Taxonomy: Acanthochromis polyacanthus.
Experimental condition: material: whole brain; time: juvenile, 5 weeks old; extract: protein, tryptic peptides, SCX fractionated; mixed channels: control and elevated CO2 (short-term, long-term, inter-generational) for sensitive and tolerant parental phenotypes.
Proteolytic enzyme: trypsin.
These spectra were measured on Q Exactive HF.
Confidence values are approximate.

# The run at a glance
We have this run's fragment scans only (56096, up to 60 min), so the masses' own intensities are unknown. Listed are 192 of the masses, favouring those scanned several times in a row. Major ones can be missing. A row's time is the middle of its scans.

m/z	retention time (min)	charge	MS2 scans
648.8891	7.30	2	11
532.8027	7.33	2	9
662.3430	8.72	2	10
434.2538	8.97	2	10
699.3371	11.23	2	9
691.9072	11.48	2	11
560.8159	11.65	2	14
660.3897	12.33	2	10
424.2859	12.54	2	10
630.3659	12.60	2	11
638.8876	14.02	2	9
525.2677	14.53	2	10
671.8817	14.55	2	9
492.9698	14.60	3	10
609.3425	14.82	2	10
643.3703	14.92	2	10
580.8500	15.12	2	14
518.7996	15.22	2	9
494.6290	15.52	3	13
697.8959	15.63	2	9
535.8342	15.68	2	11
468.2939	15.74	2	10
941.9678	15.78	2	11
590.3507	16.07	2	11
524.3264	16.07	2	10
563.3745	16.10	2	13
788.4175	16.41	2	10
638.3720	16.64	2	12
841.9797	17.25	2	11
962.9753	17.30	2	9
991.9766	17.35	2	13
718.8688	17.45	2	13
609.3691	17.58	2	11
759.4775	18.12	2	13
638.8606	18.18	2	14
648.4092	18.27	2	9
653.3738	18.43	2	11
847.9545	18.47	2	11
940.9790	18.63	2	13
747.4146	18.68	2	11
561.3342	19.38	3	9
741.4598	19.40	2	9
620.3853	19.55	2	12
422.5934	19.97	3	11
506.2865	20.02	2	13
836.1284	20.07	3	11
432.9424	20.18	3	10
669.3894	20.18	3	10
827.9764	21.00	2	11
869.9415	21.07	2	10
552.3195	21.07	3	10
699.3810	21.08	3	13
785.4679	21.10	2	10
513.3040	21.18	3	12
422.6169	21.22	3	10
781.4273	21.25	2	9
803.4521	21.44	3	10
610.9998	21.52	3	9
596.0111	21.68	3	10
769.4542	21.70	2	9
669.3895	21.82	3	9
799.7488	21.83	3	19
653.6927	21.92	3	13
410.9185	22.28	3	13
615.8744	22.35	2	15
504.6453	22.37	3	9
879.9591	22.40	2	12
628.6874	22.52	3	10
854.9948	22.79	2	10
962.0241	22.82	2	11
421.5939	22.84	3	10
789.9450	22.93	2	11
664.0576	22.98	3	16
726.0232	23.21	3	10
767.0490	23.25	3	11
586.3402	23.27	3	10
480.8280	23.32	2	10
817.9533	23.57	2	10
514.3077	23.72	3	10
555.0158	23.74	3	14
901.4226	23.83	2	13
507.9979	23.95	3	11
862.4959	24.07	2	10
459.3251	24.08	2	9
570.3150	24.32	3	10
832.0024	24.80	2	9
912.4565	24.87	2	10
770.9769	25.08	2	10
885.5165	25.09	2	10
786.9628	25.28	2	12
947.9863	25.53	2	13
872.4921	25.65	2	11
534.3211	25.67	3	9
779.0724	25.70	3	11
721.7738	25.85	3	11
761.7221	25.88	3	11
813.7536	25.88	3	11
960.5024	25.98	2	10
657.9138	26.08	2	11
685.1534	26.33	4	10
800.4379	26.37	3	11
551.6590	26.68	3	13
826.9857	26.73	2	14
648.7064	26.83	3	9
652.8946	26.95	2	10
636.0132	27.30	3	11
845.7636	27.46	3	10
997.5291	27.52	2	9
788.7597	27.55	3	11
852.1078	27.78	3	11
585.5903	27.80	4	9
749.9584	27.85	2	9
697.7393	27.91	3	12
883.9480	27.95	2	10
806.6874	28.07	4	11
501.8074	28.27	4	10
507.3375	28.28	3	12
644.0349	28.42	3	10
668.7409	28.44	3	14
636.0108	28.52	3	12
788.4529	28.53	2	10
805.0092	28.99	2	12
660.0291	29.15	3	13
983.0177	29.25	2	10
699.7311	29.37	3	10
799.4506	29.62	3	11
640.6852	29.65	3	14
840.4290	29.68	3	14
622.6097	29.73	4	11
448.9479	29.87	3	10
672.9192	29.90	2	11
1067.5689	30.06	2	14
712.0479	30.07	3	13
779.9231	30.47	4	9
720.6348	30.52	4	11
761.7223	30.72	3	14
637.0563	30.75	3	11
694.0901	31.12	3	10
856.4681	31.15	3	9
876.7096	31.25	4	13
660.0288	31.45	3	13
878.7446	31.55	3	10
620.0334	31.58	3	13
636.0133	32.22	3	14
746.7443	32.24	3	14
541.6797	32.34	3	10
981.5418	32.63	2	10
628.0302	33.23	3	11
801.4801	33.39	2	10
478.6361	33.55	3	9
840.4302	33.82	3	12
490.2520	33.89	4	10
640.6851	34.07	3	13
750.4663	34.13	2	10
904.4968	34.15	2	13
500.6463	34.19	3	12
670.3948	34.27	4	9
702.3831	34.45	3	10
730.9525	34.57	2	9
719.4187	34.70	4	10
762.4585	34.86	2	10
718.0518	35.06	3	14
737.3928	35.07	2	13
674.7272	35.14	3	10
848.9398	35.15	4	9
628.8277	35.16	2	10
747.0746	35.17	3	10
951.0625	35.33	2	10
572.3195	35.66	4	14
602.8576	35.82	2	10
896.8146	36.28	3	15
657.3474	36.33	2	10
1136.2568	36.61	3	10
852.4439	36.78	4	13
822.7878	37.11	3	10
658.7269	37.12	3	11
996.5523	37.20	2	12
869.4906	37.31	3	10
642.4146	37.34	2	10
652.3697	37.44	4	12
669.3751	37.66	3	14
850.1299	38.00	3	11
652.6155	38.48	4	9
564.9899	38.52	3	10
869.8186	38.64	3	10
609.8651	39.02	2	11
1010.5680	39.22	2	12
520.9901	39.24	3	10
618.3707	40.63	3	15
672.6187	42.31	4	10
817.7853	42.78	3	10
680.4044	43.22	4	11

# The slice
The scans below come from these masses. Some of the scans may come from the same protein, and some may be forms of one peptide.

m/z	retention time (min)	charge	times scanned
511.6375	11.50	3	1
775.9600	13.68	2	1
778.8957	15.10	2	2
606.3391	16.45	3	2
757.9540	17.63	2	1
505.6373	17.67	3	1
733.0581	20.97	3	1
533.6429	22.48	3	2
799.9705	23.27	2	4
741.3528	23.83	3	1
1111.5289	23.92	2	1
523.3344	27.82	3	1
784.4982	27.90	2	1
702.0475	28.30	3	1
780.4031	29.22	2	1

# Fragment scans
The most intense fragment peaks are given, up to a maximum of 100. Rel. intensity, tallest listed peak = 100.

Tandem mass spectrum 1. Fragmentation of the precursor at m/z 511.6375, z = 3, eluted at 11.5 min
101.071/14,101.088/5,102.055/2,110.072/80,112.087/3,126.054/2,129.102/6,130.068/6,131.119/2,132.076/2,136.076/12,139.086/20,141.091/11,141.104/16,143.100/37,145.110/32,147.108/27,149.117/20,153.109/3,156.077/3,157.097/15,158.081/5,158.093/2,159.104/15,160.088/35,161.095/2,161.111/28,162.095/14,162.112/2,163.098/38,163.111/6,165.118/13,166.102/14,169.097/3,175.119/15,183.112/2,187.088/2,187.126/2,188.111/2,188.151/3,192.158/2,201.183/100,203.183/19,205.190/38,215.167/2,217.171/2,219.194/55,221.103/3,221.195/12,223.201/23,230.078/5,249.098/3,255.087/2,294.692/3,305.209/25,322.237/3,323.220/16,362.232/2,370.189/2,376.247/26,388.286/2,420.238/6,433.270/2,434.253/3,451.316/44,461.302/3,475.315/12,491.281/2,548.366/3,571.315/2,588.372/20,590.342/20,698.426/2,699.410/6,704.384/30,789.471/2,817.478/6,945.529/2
Peptide: (itraq8)-AVDNLQHK(itraq8) [high]
Peak annotations: imm. H (110.072) | y1 (451.316) | b4 (704.384) | b1 (376.247) | tag ion (305.209) | y2 (588.372) | b3 (590.342) | imm. Q (101.071) | b2 (475.315) | y3-NH3 (699.410) | b5 (817.478) | y2++ (294.692) | a5 (789.471) | y3-H2O (698.426) | b6 (945.529)

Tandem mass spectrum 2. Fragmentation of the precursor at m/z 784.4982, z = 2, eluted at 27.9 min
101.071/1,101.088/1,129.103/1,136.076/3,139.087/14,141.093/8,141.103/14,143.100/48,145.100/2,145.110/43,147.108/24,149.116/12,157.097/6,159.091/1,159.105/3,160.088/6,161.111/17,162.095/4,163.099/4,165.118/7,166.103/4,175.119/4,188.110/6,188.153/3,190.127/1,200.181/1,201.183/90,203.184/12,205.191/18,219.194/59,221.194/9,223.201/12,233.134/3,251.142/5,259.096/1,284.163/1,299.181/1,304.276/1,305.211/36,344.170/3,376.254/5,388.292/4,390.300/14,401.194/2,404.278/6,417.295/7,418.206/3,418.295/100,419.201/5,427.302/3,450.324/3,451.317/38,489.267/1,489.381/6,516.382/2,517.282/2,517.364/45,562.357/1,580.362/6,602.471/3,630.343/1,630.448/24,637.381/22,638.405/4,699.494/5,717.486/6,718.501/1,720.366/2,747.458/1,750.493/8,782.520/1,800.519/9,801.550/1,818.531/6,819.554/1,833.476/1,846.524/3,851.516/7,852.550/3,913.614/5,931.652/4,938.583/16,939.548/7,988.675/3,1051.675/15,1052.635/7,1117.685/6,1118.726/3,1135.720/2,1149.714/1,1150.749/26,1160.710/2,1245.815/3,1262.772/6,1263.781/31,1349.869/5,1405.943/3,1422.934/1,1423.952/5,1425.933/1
Peptide: (itraq8)-IVLSTLGEK(itraq8) [high]
Peak annotations: b1 (418.295) | b2 (517.364) | y1 (451.317) | tag ion (305.211) | b3 (630.448) | y3 (637.381) | a1 (390.300) | b5-H2O (800.519) | y5 (851.516) | b8 (1117.685) | b4 (717.486) | y2 (580.362) | b5 (818.531) | b6-H2O (913.614) | y2-H2O (562.357)

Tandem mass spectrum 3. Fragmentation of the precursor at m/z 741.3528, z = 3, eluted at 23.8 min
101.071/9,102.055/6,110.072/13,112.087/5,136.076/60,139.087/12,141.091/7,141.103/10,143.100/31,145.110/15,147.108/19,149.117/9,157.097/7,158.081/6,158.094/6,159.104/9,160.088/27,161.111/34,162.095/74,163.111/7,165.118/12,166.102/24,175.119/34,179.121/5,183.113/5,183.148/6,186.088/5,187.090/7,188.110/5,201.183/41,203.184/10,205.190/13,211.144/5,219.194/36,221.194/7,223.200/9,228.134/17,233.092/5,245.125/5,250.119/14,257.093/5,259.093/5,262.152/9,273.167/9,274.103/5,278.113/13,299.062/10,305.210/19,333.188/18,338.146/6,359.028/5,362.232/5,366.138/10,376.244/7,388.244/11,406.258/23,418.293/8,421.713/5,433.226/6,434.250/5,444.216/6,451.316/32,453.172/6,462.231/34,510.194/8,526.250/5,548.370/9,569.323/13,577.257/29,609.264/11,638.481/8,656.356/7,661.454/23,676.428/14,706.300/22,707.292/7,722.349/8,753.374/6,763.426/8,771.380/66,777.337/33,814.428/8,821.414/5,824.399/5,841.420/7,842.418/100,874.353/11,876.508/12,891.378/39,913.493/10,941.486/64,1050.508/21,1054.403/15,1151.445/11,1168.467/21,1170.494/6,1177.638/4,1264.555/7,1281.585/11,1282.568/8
Peptide: (itraq8)-TYSDAVLNYNAEDEASR [high]
Peak annotations: b5 (842.418) | b4 (771.380) | b6 (941.486) | imm. Y (136.076) | y8 (891.378) | y4 (462.231) | y1 (175.119) | y7 (777.337) | y5 (577.257) | b1 (406.258) | y6 (706.300) | tag ion (305.210) | y3 (333.188) | int(LN) (228.134) | int(NY-CO) (250.119) | b2 (569.323) | int(NY) (278.113) | y8-NH3 (874.353) | a6 (913.493) | y2 (262.152) | a5 (814.428) | b3 (656.356) | b4-H2O (753.374) | y1-NH3 (158.094) | imm. E (102.055) | y4-H2O (444.216) | y2-NH3 (245.125) | int(SDA) (274.103) | imm. R-NH3 (112.087) | int(NA) (186.088)

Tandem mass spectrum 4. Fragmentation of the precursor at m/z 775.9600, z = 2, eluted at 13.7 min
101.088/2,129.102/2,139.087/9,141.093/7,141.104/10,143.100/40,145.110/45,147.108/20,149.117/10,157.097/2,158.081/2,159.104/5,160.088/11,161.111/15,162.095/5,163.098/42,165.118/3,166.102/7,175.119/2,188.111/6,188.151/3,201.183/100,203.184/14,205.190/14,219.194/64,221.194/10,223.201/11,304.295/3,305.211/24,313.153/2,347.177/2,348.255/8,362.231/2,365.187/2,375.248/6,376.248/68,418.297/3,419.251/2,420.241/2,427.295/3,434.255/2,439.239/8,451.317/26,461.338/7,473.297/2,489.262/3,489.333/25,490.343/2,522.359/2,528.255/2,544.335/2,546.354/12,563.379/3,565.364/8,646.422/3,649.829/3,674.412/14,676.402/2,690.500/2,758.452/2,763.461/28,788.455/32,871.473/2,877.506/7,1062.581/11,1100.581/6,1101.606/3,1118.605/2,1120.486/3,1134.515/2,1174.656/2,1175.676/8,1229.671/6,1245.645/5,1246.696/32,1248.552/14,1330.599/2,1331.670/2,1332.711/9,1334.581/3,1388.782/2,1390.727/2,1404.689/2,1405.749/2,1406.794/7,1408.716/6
Peptide: (itraq8)-ALGQNPTNK(itraq8) [high]
Peak annotations: b1 (376.248) | b5 (788.455) | y4 (763.461) | y1 (451.317) | b2 (489.333) | tag ion (305.211) | b4 (674.412) | b3 (546.354) | y7 (1062.581) | y8 (1175.676) | y2 (565.364) | a1 (348.255) | a2 (461.338) | y5 (877.506) | a4 (646.422)

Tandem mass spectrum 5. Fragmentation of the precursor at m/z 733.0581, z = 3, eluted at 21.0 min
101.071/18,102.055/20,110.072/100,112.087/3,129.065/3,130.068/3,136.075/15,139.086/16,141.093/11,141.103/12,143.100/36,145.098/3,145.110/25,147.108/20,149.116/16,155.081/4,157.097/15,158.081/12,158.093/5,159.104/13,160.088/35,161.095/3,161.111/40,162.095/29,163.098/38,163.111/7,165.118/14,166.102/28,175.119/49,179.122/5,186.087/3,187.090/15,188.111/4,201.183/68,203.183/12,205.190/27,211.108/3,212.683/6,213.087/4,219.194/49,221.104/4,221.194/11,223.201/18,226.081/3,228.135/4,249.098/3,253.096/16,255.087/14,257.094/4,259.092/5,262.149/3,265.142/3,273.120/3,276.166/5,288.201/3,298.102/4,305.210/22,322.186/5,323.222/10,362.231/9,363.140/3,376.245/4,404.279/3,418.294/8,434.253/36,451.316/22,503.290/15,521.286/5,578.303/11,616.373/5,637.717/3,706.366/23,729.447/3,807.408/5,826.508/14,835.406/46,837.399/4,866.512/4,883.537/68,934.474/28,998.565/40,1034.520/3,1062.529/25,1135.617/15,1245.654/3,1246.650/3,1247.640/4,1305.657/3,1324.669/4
Peptide: (itraq8)-ESGQEVQHDGPLINLTR [high]
Peak annotations: imm. H (110.072) | y8 (883.537) | y1 (175.119) | b5 (835.406) | y9 (998.565) | b1 (434.253) | b6 (934.474) | b7 (1062.529) | b4 (706.366) | tag ion (305.210) | imm. E (102.055) | imm. Q (101.071) | y4 (503.290) | y10 (1135.617) | y7 (826.508) | b3 (578.303) | b2 (521.286) | y2 (276.166) | y1-NH3 (158.093) | y5 (616.373) | a5 (807.408) | y8-NH3 (866.512) | y11-NH3 (1246.650) | y11-H2O (1245.654) | imm. R-NH3 (112.087) | int(SGQ) (273.120)

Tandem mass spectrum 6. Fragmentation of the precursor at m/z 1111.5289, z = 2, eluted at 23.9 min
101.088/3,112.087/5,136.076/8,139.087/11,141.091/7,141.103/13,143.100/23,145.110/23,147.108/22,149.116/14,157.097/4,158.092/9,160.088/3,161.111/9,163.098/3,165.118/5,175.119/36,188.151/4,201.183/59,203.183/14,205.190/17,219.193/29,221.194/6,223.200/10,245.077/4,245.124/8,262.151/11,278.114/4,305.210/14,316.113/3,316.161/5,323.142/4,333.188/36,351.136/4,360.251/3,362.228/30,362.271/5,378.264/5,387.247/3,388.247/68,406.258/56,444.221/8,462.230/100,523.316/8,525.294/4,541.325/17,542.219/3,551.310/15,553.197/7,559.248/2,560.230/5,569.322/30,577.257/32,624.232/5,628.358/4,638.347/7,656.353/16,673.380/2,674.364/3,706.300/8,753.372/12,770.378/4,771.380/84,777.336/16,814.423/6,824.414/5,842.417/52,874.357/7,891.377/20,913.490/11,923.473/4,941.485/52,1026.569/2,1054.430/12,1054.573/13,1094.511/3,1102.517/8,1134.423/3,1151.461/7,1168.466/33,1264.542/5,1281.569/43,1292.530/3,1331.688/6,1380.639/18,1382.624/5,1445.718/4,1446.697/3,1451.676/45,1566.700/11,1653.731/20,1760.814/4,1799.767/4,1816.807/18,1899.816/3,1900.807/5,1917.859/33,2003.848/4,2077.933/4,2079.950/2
The same neutral mass as scan 3, in a different charge state and at about the same time. Recurring here: that scan's y1, y2, y3, y4, y5, y6, y7 and y8.
Peptide: (itraq8)-TYSDAVLNYNAEDEASR [high]
Peak annotations: y4 (462.230) | b4 (771.380) | b1 (406.258) | b6 (941.485) | b5 (842.417) | y13 (1451.676) | y11 (1281.569) | y1 (175.119) | y3 (333.188) | y5 (577.257) | b2 (569.322) | y15 (1653.731) | y8 (891.377) | y16 (1816.807) | y12 (1380.639) | a2 (541.325) | y7 (777.336) | b3 (656.353) | b2-H2O (551.310) | tag ion (305.210) | b7 (1054.573) | y9 (1054.430) | b4-H2O (753.372) | a6 (913.490) | y14 (1566.700) | y2 (262.151) | y1-NH3 (158.092) | y2-NH3 (245.124) | y6 (706.300) | imm. Y (136.076) | y4-H2O (444.221) | prec-H2O++ (1102.517) | y8-NH3 (874.357) | y10-NH3 (1151.461) | b3-H2O (638.347) | a5 (814.423) | b9 (1331.688) | a1 (378.264) | y3-NH3 (316.161) | y5-NH3 (560.230) | b5-H2O (824.414) | imm. R-NH3 (112.087) | y11-NH3 (1264.542) | a3 (628.358) | b13 (1760.814) | b6-H2O (923.473) | int(ED) (245.077) | b10 (1445.718) | y16-NH3 (1799.767) | int(NY) (278.114) | int(AED) (316.113) | a7 (1026.569) | y5-H2O (559.248)

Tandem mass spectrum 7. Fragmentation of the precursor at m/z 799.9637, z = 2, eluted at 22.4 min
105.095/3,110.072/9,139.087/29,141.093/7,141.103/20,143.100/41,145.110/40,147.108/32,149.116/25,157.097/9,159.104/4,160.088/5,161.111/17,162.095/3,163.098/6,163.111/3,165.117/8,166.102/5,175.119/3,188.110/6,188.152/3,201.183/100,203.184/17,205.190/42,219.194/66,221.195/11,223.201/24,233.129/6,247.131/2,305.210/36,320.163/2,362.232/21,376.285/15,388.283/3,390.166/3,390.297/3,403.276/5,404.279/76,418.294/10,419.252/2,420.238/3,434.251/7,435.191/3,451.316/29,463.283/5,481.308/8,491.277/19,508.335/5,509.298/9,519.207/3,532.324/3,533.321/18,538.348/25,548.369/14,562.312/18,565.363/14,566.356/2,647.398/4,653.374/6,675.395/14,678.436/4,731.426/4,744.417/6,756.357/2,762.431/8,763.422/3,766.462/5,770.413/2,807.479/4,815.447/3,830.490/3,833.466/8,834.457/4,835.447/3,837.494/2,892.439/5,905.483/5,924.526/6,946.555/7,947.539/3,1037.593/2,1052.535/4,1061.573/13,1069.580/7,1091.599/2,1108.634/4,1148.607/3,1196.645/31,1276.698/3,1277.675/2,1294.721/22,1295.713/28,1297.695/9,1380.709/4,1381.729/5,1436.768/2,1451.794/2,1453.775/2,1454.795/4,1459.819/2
Peptide: (itraq8)-GEALSALDSK(itraq8) [high]
Peak annotations: tag ion (305.210) | y1 (451.316) | y2 (538.348) | b1 (362.232) | b2 (491.277) | b3 (562.312) | b4 (675.395) | b8 (1061.573) | b6 (833.466) | b5 (762.431) | b7 (946.555) | y3 (653.374) | b5-H2O (744.417) | y6 (924.526) | a2 (463.283) | y4 (766.462) | a4 (647.398) | b9 (1148.607) | b6-H2O (815.447) | y5++ (419.252) | y5 (837.494)

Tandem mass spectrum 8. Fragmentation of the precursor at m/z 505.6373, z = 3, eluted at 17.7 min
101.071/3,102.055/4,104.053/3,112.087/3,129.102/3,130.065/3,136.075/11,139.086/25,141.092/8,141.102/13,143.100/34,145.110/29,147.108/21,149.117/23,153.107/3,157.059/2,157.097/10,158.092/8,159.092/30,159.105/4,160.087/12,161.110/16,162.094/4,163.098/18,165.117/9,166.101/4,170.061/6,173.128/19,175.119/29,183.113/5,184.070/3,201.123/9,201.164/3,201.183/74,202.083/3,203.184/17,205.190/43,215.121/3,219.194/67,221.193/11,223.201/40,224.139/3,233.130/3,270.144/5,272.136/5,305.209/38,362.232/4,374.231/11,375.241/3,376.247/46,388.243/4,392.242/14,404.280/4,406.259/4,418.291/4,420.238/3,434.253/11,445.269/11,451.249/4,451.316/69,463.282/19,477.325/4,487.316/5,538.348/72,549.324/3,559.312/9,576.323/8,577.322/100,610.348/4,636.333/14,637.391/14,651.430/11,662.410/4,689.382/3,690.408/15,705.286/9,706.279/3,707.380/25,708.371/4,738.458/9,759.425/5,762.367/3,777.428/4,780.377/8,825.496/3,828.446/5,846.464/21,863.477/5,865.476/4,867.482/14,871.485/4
Peptide: (itraq8)-ASNLSSLSK(itraq8) [high]
Peak annotations: b3 (577.322) | y2 (538.348) | y1 (451.316) | b1 (376.247) | tag ion (305.209) | b6-H2O (846.464) | b2 (463.282) | b4 (690.408) | b2-H2O (445.269) | y3 (651.430) | y4 (738.458) | b3-H2O (559.312) | b5-H2O (759.425) | b5 (777.428) | a4 (662.410) | y5 (825.496) | a3 (549.324)

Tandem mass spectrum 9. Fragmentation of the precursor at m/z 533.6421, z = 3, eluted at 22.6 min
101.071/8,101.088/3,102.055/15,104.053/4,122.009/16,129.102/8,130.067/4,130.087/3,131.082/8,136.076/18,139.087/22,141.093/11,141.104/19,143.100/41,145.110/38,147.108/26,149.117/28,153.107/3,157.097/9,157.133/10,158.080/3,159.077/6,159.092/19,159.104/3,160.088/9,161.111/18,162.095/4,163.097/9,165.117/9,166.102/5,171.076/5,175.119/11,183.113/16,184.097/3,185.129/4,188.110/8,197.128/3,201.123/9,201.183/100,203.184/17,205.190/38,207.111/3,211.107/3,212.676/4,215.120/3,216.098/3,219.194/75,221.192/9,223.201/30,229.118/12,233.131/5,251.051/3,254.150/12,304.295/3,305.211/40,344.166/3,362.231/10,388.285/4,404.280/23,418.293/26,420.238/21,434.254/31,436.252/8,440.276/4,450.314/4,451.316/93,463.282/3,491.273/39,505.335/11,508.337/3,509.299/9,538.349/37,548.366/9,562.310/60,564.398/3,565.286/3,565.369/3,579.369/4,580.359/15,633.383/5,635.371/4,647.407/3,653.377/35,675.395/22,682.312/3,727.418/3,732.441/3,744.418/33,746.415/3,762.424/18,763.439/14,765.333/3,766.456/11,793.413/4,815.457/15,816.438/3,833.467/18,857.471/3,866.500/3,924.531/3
Same neutral mass as scan 7, at another charge and at about the same time. The peaks in common include scan 7's b4, b5, b6, y1, y2, y3, y4 and y6.
Peptide: (itraq8)-GEALSALDSK(itraq8) [high]
Peak annotations: y1 (451.316) | b3 (562.310) | tag ion (305.211) | b2 (491.273) | y2 (538.349) | y3 (653.377) | b5-H2O (744.418) | b4 (675.395) | b5 (762.424) | b6 (833.467) | imm. E (102.055) | b6-H2O (815.457) | y4 (766.456) | b1 (362.231) | y3-H2O (635.371) | a2 (463.282) | y6 (924.531)

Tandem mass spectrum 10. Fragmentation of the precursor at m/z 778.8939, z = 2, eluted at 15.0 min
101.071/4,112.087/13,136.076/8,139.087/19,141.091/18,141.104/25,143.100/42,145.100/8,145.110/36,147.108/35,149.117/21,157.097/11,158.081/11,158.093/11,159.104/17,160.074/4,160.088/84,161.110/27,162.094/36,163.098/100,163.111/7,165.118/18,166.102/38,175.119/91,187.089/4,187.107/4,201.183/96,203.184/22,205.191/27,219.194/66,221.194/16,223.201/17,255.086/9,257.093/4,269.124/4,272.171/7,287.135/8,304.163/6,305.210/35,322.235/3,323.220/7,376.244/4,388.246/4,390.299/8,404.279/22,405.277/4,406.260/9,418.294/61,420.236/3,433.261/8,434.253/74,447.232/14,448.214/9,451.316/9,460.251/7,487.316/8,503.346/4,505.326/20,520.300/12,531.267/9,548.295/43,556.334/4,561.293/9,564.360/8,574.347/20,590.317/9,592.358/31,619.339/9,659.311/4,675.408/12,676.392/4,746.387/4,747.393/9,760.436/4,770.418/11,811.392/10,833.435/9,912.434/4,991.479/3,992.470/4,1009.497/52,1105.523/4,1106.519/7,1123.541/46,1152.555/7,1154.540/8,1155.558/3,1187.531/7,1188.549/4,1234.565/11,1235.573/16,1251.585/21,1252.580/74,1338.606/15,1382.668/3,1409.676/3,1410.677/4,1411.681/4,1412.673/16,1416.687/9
Peptide: (itraq8)-ENPTSYTGVER [high]
Peak annotations: y1 (175.119) | b1 (434.253) | y9 (1009.497) | y10 (1123.541) | b2 (548.295) | tag ion (305.210) | imm. R-NH3 (112.087) | a2 (520.300) | y1-NH3 (158.093) | y7 (811.392) | b5 (833.435) | a1 (406.260) | y5 (561.293) | b2-NH3 (531.267) | y8-NH3++ (448.214) | imm. Y (136.076) | y2-NH3 (287.135) | b8 (1154.540) | y4 (460.251) | y10-NH3 (1106.519) | y2 (304.163) | b4 (746.387) | y8 (912.434) | y10-H2O (1105.523) | y9-NH3 (992.470) | b10 (1382.668) | y9-H2O (991.479)

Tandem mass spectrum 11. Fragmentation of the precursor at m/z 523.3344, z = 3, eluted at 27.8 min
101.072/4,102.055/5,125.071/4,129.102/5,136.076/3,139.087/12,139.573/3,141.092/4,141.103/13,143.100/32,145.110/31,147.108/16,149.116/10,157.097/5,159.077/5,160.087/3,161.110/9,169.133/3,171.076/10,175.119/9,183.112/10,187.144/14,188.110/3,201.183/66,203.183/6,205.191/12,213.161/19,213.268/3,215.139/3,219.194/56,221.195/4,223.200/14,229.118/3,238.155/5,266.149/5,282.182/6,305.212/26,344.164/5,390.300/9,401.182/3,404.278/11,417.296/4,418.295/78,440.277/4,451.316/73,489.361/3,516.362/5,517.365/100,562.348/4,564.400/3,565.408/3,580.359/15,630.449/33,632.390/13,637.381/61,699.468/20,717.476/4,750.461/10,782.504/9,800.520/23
The same neutral mass as scan 2, in a different charge state and at about the same time. Recurring here: that scan's b1, b2, b3, b4, y1, y2 and y3.
Peptide: (itraq8)-IVLSTLGEK(itraq8) [high]
Peak annotations: b2 (517.365) | b1 (418.295) | y1 (451.316) | y3 (637.381) | b3 (630.449) | tag ion (305.212) | b5-H2O (800.520) | b4-H2O (699.468) | int(VL) (213.161) | y2 (580.359) | int(TL-CO) (187.144) | y4 (750.461) | a1 (390.300) | imm. E (102.055) | b4 (717.476) | y2-H2O (562.348) | int(TL) (215.139)

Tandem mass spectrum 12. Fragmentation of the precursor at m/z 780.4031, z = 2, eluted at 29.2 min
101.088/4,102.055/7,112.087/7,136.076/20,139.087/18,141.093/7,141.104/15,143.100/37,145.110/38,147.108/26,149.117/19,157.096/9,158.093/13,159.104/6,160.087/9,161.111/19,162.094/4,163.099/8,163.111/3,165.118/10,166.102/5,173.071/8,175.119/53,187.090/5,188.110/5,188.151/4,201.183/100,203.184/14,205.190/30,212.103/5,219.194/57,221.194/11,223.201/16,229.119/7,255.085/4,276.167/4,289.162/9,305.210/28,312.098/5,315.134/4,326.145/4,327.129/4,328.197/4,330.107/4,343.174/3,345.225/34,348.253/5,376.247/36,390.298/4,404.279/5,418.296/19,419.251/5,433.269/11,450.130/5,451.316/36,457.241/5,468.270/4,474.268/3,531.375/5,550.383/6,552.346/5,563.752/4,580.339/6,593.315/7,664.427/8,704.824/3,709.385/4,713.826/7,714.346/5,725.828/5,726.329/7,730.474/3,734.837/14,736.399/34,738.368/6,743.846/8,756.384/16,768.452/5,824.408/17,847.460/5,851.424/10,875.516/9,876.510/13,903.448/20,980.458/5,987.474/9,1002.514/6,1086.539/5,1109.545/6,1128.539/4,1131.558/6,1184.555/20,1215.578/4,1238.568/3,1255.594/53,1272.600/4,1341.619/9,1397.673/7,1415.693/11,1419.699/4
Peptide: (itraq8)-AGFEDYVEGLR [high]
Peak annotations: y1 (175.119) | b1 (376.247) | y6 (736.399) | y3 (345.225) | tag ion (305.210) | y10 (1184.555) | imm. Y (136.076) | b5 (824.408) | y1-NH3 (158.093) | b2 (433.269) | y7 (851.424) | b6 (987.474) | imm. R-NH3 (112.087) | imm. E (102.055) | b3 (580.339) | y8 (980.458) | b7 (1086.539) | a1 (348.253) | a3 (552.346) | y4-NH3 (457.241) | b8 (1215.578) | b4 (709.385) | y3-NH3 (328.197) | b9 (1272.600) | y4 (474.268)

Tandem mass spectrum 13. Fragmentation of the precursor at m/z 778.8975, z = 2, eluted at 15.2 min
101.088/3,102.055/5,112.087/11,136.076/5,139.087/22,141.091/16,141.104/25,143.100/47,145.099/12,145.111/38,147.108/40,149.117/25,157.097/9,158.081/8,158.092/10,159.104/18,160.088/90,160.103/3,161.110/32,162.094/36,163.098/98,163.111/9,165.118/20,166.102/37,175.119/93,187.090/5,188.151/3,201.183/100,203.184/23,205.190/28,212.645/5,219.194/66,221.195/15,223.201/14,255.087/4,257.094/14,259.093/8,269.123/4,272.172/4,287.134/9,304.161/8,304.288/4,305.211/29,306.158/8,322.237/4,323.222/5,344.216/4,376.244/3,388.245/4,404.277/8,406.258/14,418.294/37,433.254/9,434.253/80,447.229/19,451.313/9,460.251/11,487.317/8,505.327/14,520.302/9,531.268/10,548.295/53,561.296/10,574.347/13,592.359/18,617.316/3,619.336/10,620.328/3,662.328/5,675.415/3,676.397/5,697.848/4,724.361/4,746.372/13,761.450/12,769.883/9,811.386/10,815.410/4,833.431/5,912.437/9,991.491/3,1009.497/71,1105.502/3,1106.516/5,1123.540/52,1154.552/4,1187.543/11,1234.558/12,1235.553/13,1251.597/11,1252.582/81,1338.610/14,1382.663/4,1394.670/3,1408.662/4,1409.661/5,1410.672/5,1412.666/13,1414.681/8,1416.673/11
The same precursor as scan 10 and at about the same time. Shared peaks include scan 10's y1, y2, y4, y5, y7, y8, y9 and y10.
Peptide: (itraq8)-ENPTSYTGVER [high]
Peak annotations: y1 (175.119) | b1 (434.253) | y9 (1009.497) | b2 (548.295) | y10 (1123.540) | tag ion (305.211) | a1 (406.258) | y4 (460.251) | imm. R-NH3 (112.087) | y1-NH3 (158.092) | b2-NH3 (531.268) | y5 (561.296) | y7 (811.386) | a2 (520.302) | y8 (912.437) | prec-H2O++ (769.883) | y2-NH3 (287.134) | y2 (304.161) | b5 (833.431) | imm. Y (136.076) | y10-NH3 (1106.516) | imm. E (102.055) | y6 (724.361) | b8 (1154.552) | b5-H2O (815.410) | b10 (1382.663) | y9-H2O (991.491)

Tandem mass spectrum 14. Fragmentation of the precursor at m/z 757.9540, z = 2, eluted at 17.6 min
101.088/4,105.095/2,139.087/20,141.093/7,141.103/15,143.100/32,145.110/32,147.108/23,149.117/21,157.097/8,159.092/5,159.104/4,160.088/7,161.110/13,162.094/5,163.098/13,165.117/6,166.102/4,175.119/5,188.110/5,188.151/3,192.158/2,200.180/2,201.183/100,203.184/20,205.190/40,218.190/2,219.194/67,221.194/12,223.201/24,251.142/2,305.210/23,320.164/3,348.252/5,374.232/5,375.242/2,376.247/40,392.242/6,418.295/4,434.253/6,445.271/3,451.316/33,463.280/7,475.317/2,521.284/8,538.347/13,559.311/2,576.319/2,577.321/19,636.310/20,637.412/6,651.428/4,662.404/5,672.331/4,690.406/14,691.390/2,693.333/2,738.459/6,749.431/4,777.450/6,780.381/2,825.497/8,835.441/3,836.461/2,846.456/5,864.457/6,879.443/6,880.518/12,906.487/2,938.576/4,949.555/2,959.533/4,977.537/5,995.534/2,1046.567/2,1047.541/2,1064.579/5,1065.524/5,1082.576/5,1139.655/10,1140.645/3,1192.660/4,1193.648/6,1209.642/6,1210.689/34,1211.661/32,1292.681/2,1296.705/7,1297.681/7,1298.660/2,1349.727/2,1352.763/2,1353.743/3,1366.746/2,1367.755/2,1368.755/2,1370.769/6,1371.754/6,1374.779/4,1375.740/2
Same neutral mass as scan 8, at another charge and at about the same time. The peaks in common include scan 8's b2, b3, b4, y1, y2, y3, y4 and y5.
Peptide: (itraq8)-ASNLSSLSK(itraq8) [high]
Peak annotations: b1 (376.247) | y1 (451.316) | tag ion (305.210) | b3 (577.321) | b4 (690.406) | y2 (538.347) | y8 (1139.655) | y5 (825.497) | b2 (463.280) | b5 (777.450) | y4 (738.459) | b6 (864.457) | b6-H2O (846.456) | a1 (348.252) | b8 (1064.579) | b7 (977.537) | y3 (651.428) | b7-H2O (959.533) | prec-NH3++ (749.431) | y6 (938.576) | b2-H2O (445.271) | a7 (949.555) | b8-H2O (1046.567) | b8-NH3 (1047.541) | b3-H2O (559.311)

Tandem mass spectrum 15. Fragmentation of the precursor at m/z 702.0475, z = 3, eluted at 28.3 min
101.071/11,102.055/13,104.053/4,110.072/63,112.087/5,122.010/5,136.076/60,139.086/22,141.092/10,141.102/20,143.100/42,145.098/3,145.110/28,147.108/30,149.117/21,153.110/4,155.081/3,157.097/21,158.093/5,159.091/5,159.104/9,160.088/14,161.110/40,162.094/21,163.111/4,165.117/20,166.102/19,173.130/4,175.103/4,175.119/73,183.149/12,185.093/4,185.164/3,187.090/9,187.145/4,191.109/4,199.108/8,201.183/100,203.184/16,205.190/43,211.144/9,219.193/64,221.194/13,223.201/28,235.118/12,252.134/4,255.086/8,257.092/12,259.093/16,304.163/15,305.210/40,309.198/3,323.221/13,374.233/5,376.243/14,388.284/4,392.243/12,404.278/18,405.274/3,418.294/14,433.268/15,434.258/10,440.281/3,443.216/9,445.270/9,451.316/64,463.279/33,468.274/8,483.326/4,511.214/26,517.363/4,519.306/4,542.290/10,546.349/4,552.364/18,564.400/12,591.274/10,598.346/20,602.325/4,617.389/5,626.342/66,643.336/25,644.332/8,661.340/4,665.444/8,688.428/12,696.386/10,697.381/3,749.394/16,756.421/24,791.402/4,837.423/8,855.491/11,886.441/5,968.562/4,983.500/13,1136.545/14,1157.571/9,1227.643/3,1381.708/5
Peptide: (itraq8)-SAYPPGSGDLVLTVMHR [fairly high]
Peak annotations: y1 (175.119) | b3 (626.342) | imm. H (110.072) | imm. Y (136.076) | tag ion (305.210) | b2 (463.279) | int(PPGSGD) (511.214) | y5 (643.336) | y6 (756.421) | a3 (598.346) | b9 (1136.545) | b1 (392.243) | y7 (855.491) | y4 (542.290) | b2-H2O (445.270) | y3 (443.216) | imm. R-NH3 (112.087) | y13 (1381.708) | y1-NH3 (158.093) | int(PPG) (252.134) | y8 (968.562) | imm. M (104.053) | y11 (1227.643)

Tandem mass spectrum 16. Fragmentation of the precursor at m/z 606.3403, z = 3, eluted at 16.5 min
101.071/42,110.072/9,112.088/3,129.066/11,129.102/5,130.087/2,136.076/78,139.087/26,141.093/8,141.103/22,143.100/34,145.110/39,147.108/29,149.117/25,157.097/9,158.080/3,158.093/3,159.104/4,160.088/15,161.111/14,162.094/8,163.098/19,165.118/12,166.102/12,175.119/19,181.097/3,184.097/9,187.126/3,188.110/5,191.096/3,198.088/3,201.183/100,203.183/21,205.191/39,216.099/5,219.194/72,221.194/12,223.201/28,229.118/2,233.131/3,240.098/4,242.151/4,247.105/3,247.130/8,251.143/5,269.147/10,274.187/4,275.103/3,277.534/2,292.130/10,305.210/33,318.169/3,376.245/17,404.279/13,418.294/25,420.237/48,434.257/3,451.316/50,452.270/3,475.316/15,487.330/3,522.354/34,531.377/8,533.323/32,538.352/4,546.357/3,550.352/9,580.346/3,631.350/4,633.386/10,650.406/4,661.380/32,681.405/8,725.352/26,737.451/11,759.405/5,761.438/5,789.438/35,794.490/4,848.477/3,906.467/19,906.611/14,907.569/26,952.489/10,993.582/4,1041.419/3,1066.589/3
Peptide: (itraq8)-DLQQYQSQAK(itraq8) [high]
Peak annotations: imm. Y (136.076) | y1 (451.316) | b1 (420.237) | imm. Q (101.071) | b4 (789.438) | y2 (522.354) | tag ion (305.210) | b3 (661.380) | b2 (533.323) | y4 (737.451) | a3 (633.386) | b5 (952.489) | a4 (761.438) | y3 (650.406) | y5-NH3 (848.477)

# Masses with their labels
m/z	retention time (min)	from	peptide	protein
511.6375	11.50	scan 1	(itraq8)-AVDNLQHK(itraq8)	TSPAN7
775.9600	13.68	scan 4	(itraq8)-ALGQNPTNK(itraq8)	Myosin, light chain 1, alkali; skeletal, fast (A0A3Q1FQQ1)
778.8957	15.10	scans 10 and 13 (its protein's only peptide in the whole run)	(itraq8)-ENPTSYTGVER	Oxysterol-binding protein (A0A3Q1GVJ1) (rests on one peptide)
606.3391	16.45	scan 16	(itraq8)-DLQQYQSQAK(itraq8)	SEC22 homolog B, vesicle trafficking protein b (A0A3Q1F2I7)
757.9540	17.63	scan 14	(itraq8)-ASNLSSLSK(itraq8)	SEC22 homolog B, vesicle trafficking protein b (A0A3Q1F2I7)
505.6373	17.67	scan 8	(itraq8)-ASNLSSLSK(itraq8)	SEC22 homolog B, vesicle trafficking protein b (A0A3Q1F2I7)
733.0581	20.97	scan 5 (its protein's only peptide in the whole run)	(itraq8)-ESGQEVQHDGPLINLTR	Cytochrome P450 family 8 subfamily B member 1, tandem duplicate 2 (A0A3Q1GVD8) (rests on one peptide)
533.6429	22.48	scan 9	(itraq8)-GEALSALDSK(itraq8)	SEC22 homolog B, vesicle trafficking protein b (A0A3Q1F2I7)
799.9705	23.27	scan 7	(itraq8)-GEALSALDSK(itraq8)	SEC22 homolog B, vesicle trafficking protein b (A0A3Q1F2I7)
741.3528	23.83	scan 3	(itraq8)-TYSDAVLNYNAEDEASR	TSPAN7
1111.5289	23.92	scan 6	(itraq8)-TYSDAVLNYNAEDEASR	TSPAN7
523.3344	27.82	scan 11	(itraq8)-IVLSTLGEK(itraq8)	Myosin, light chain 1, alkali; skeletal, fast (A0A3Q1FQQ1)
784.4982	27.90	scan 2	(itraq8)-IVLSTLGEK(itraq8)	Myosin, light chain 1, alkali; skeletal, fast (A0A3Q1FQQ1)
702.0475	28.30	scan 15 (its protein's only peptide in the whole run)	(itraq8)-SAYPPGSGDLVLTVMHR	RAB11 family interacting protein 5b (class I) (A0A3Q1GVI5) (rests on one peptide)
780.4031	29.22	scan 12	(itraq8)-AGFEDYVEGLR	Myosin, light chain 1, alkali; skeletal, fast (A0A3Q1FQQ1)

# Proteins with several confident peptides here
- Scans 1, 3 and 6: 2 peptides of Tetraspanin (TSPAN7, A0A3Q1EPI5). These scans cover residues 118-142 of its 244 residues.
- Scans 2, 4, 11 and 12: 3 peptides of Myosin, light chain 1, alkali; skeletal, fast (A0A3Q1FQQ1). These scans cover residues 82-90, 128-138 and 155-163 of its 195 residues.
- Scans 7, 8, 9, 14 and 16: 3 peptides of SEC22 homolog B, vesicle trafficking protein b (A0A3Q1F2I7). These scans cover residues 93-102 and 224-242 of its 279 residues.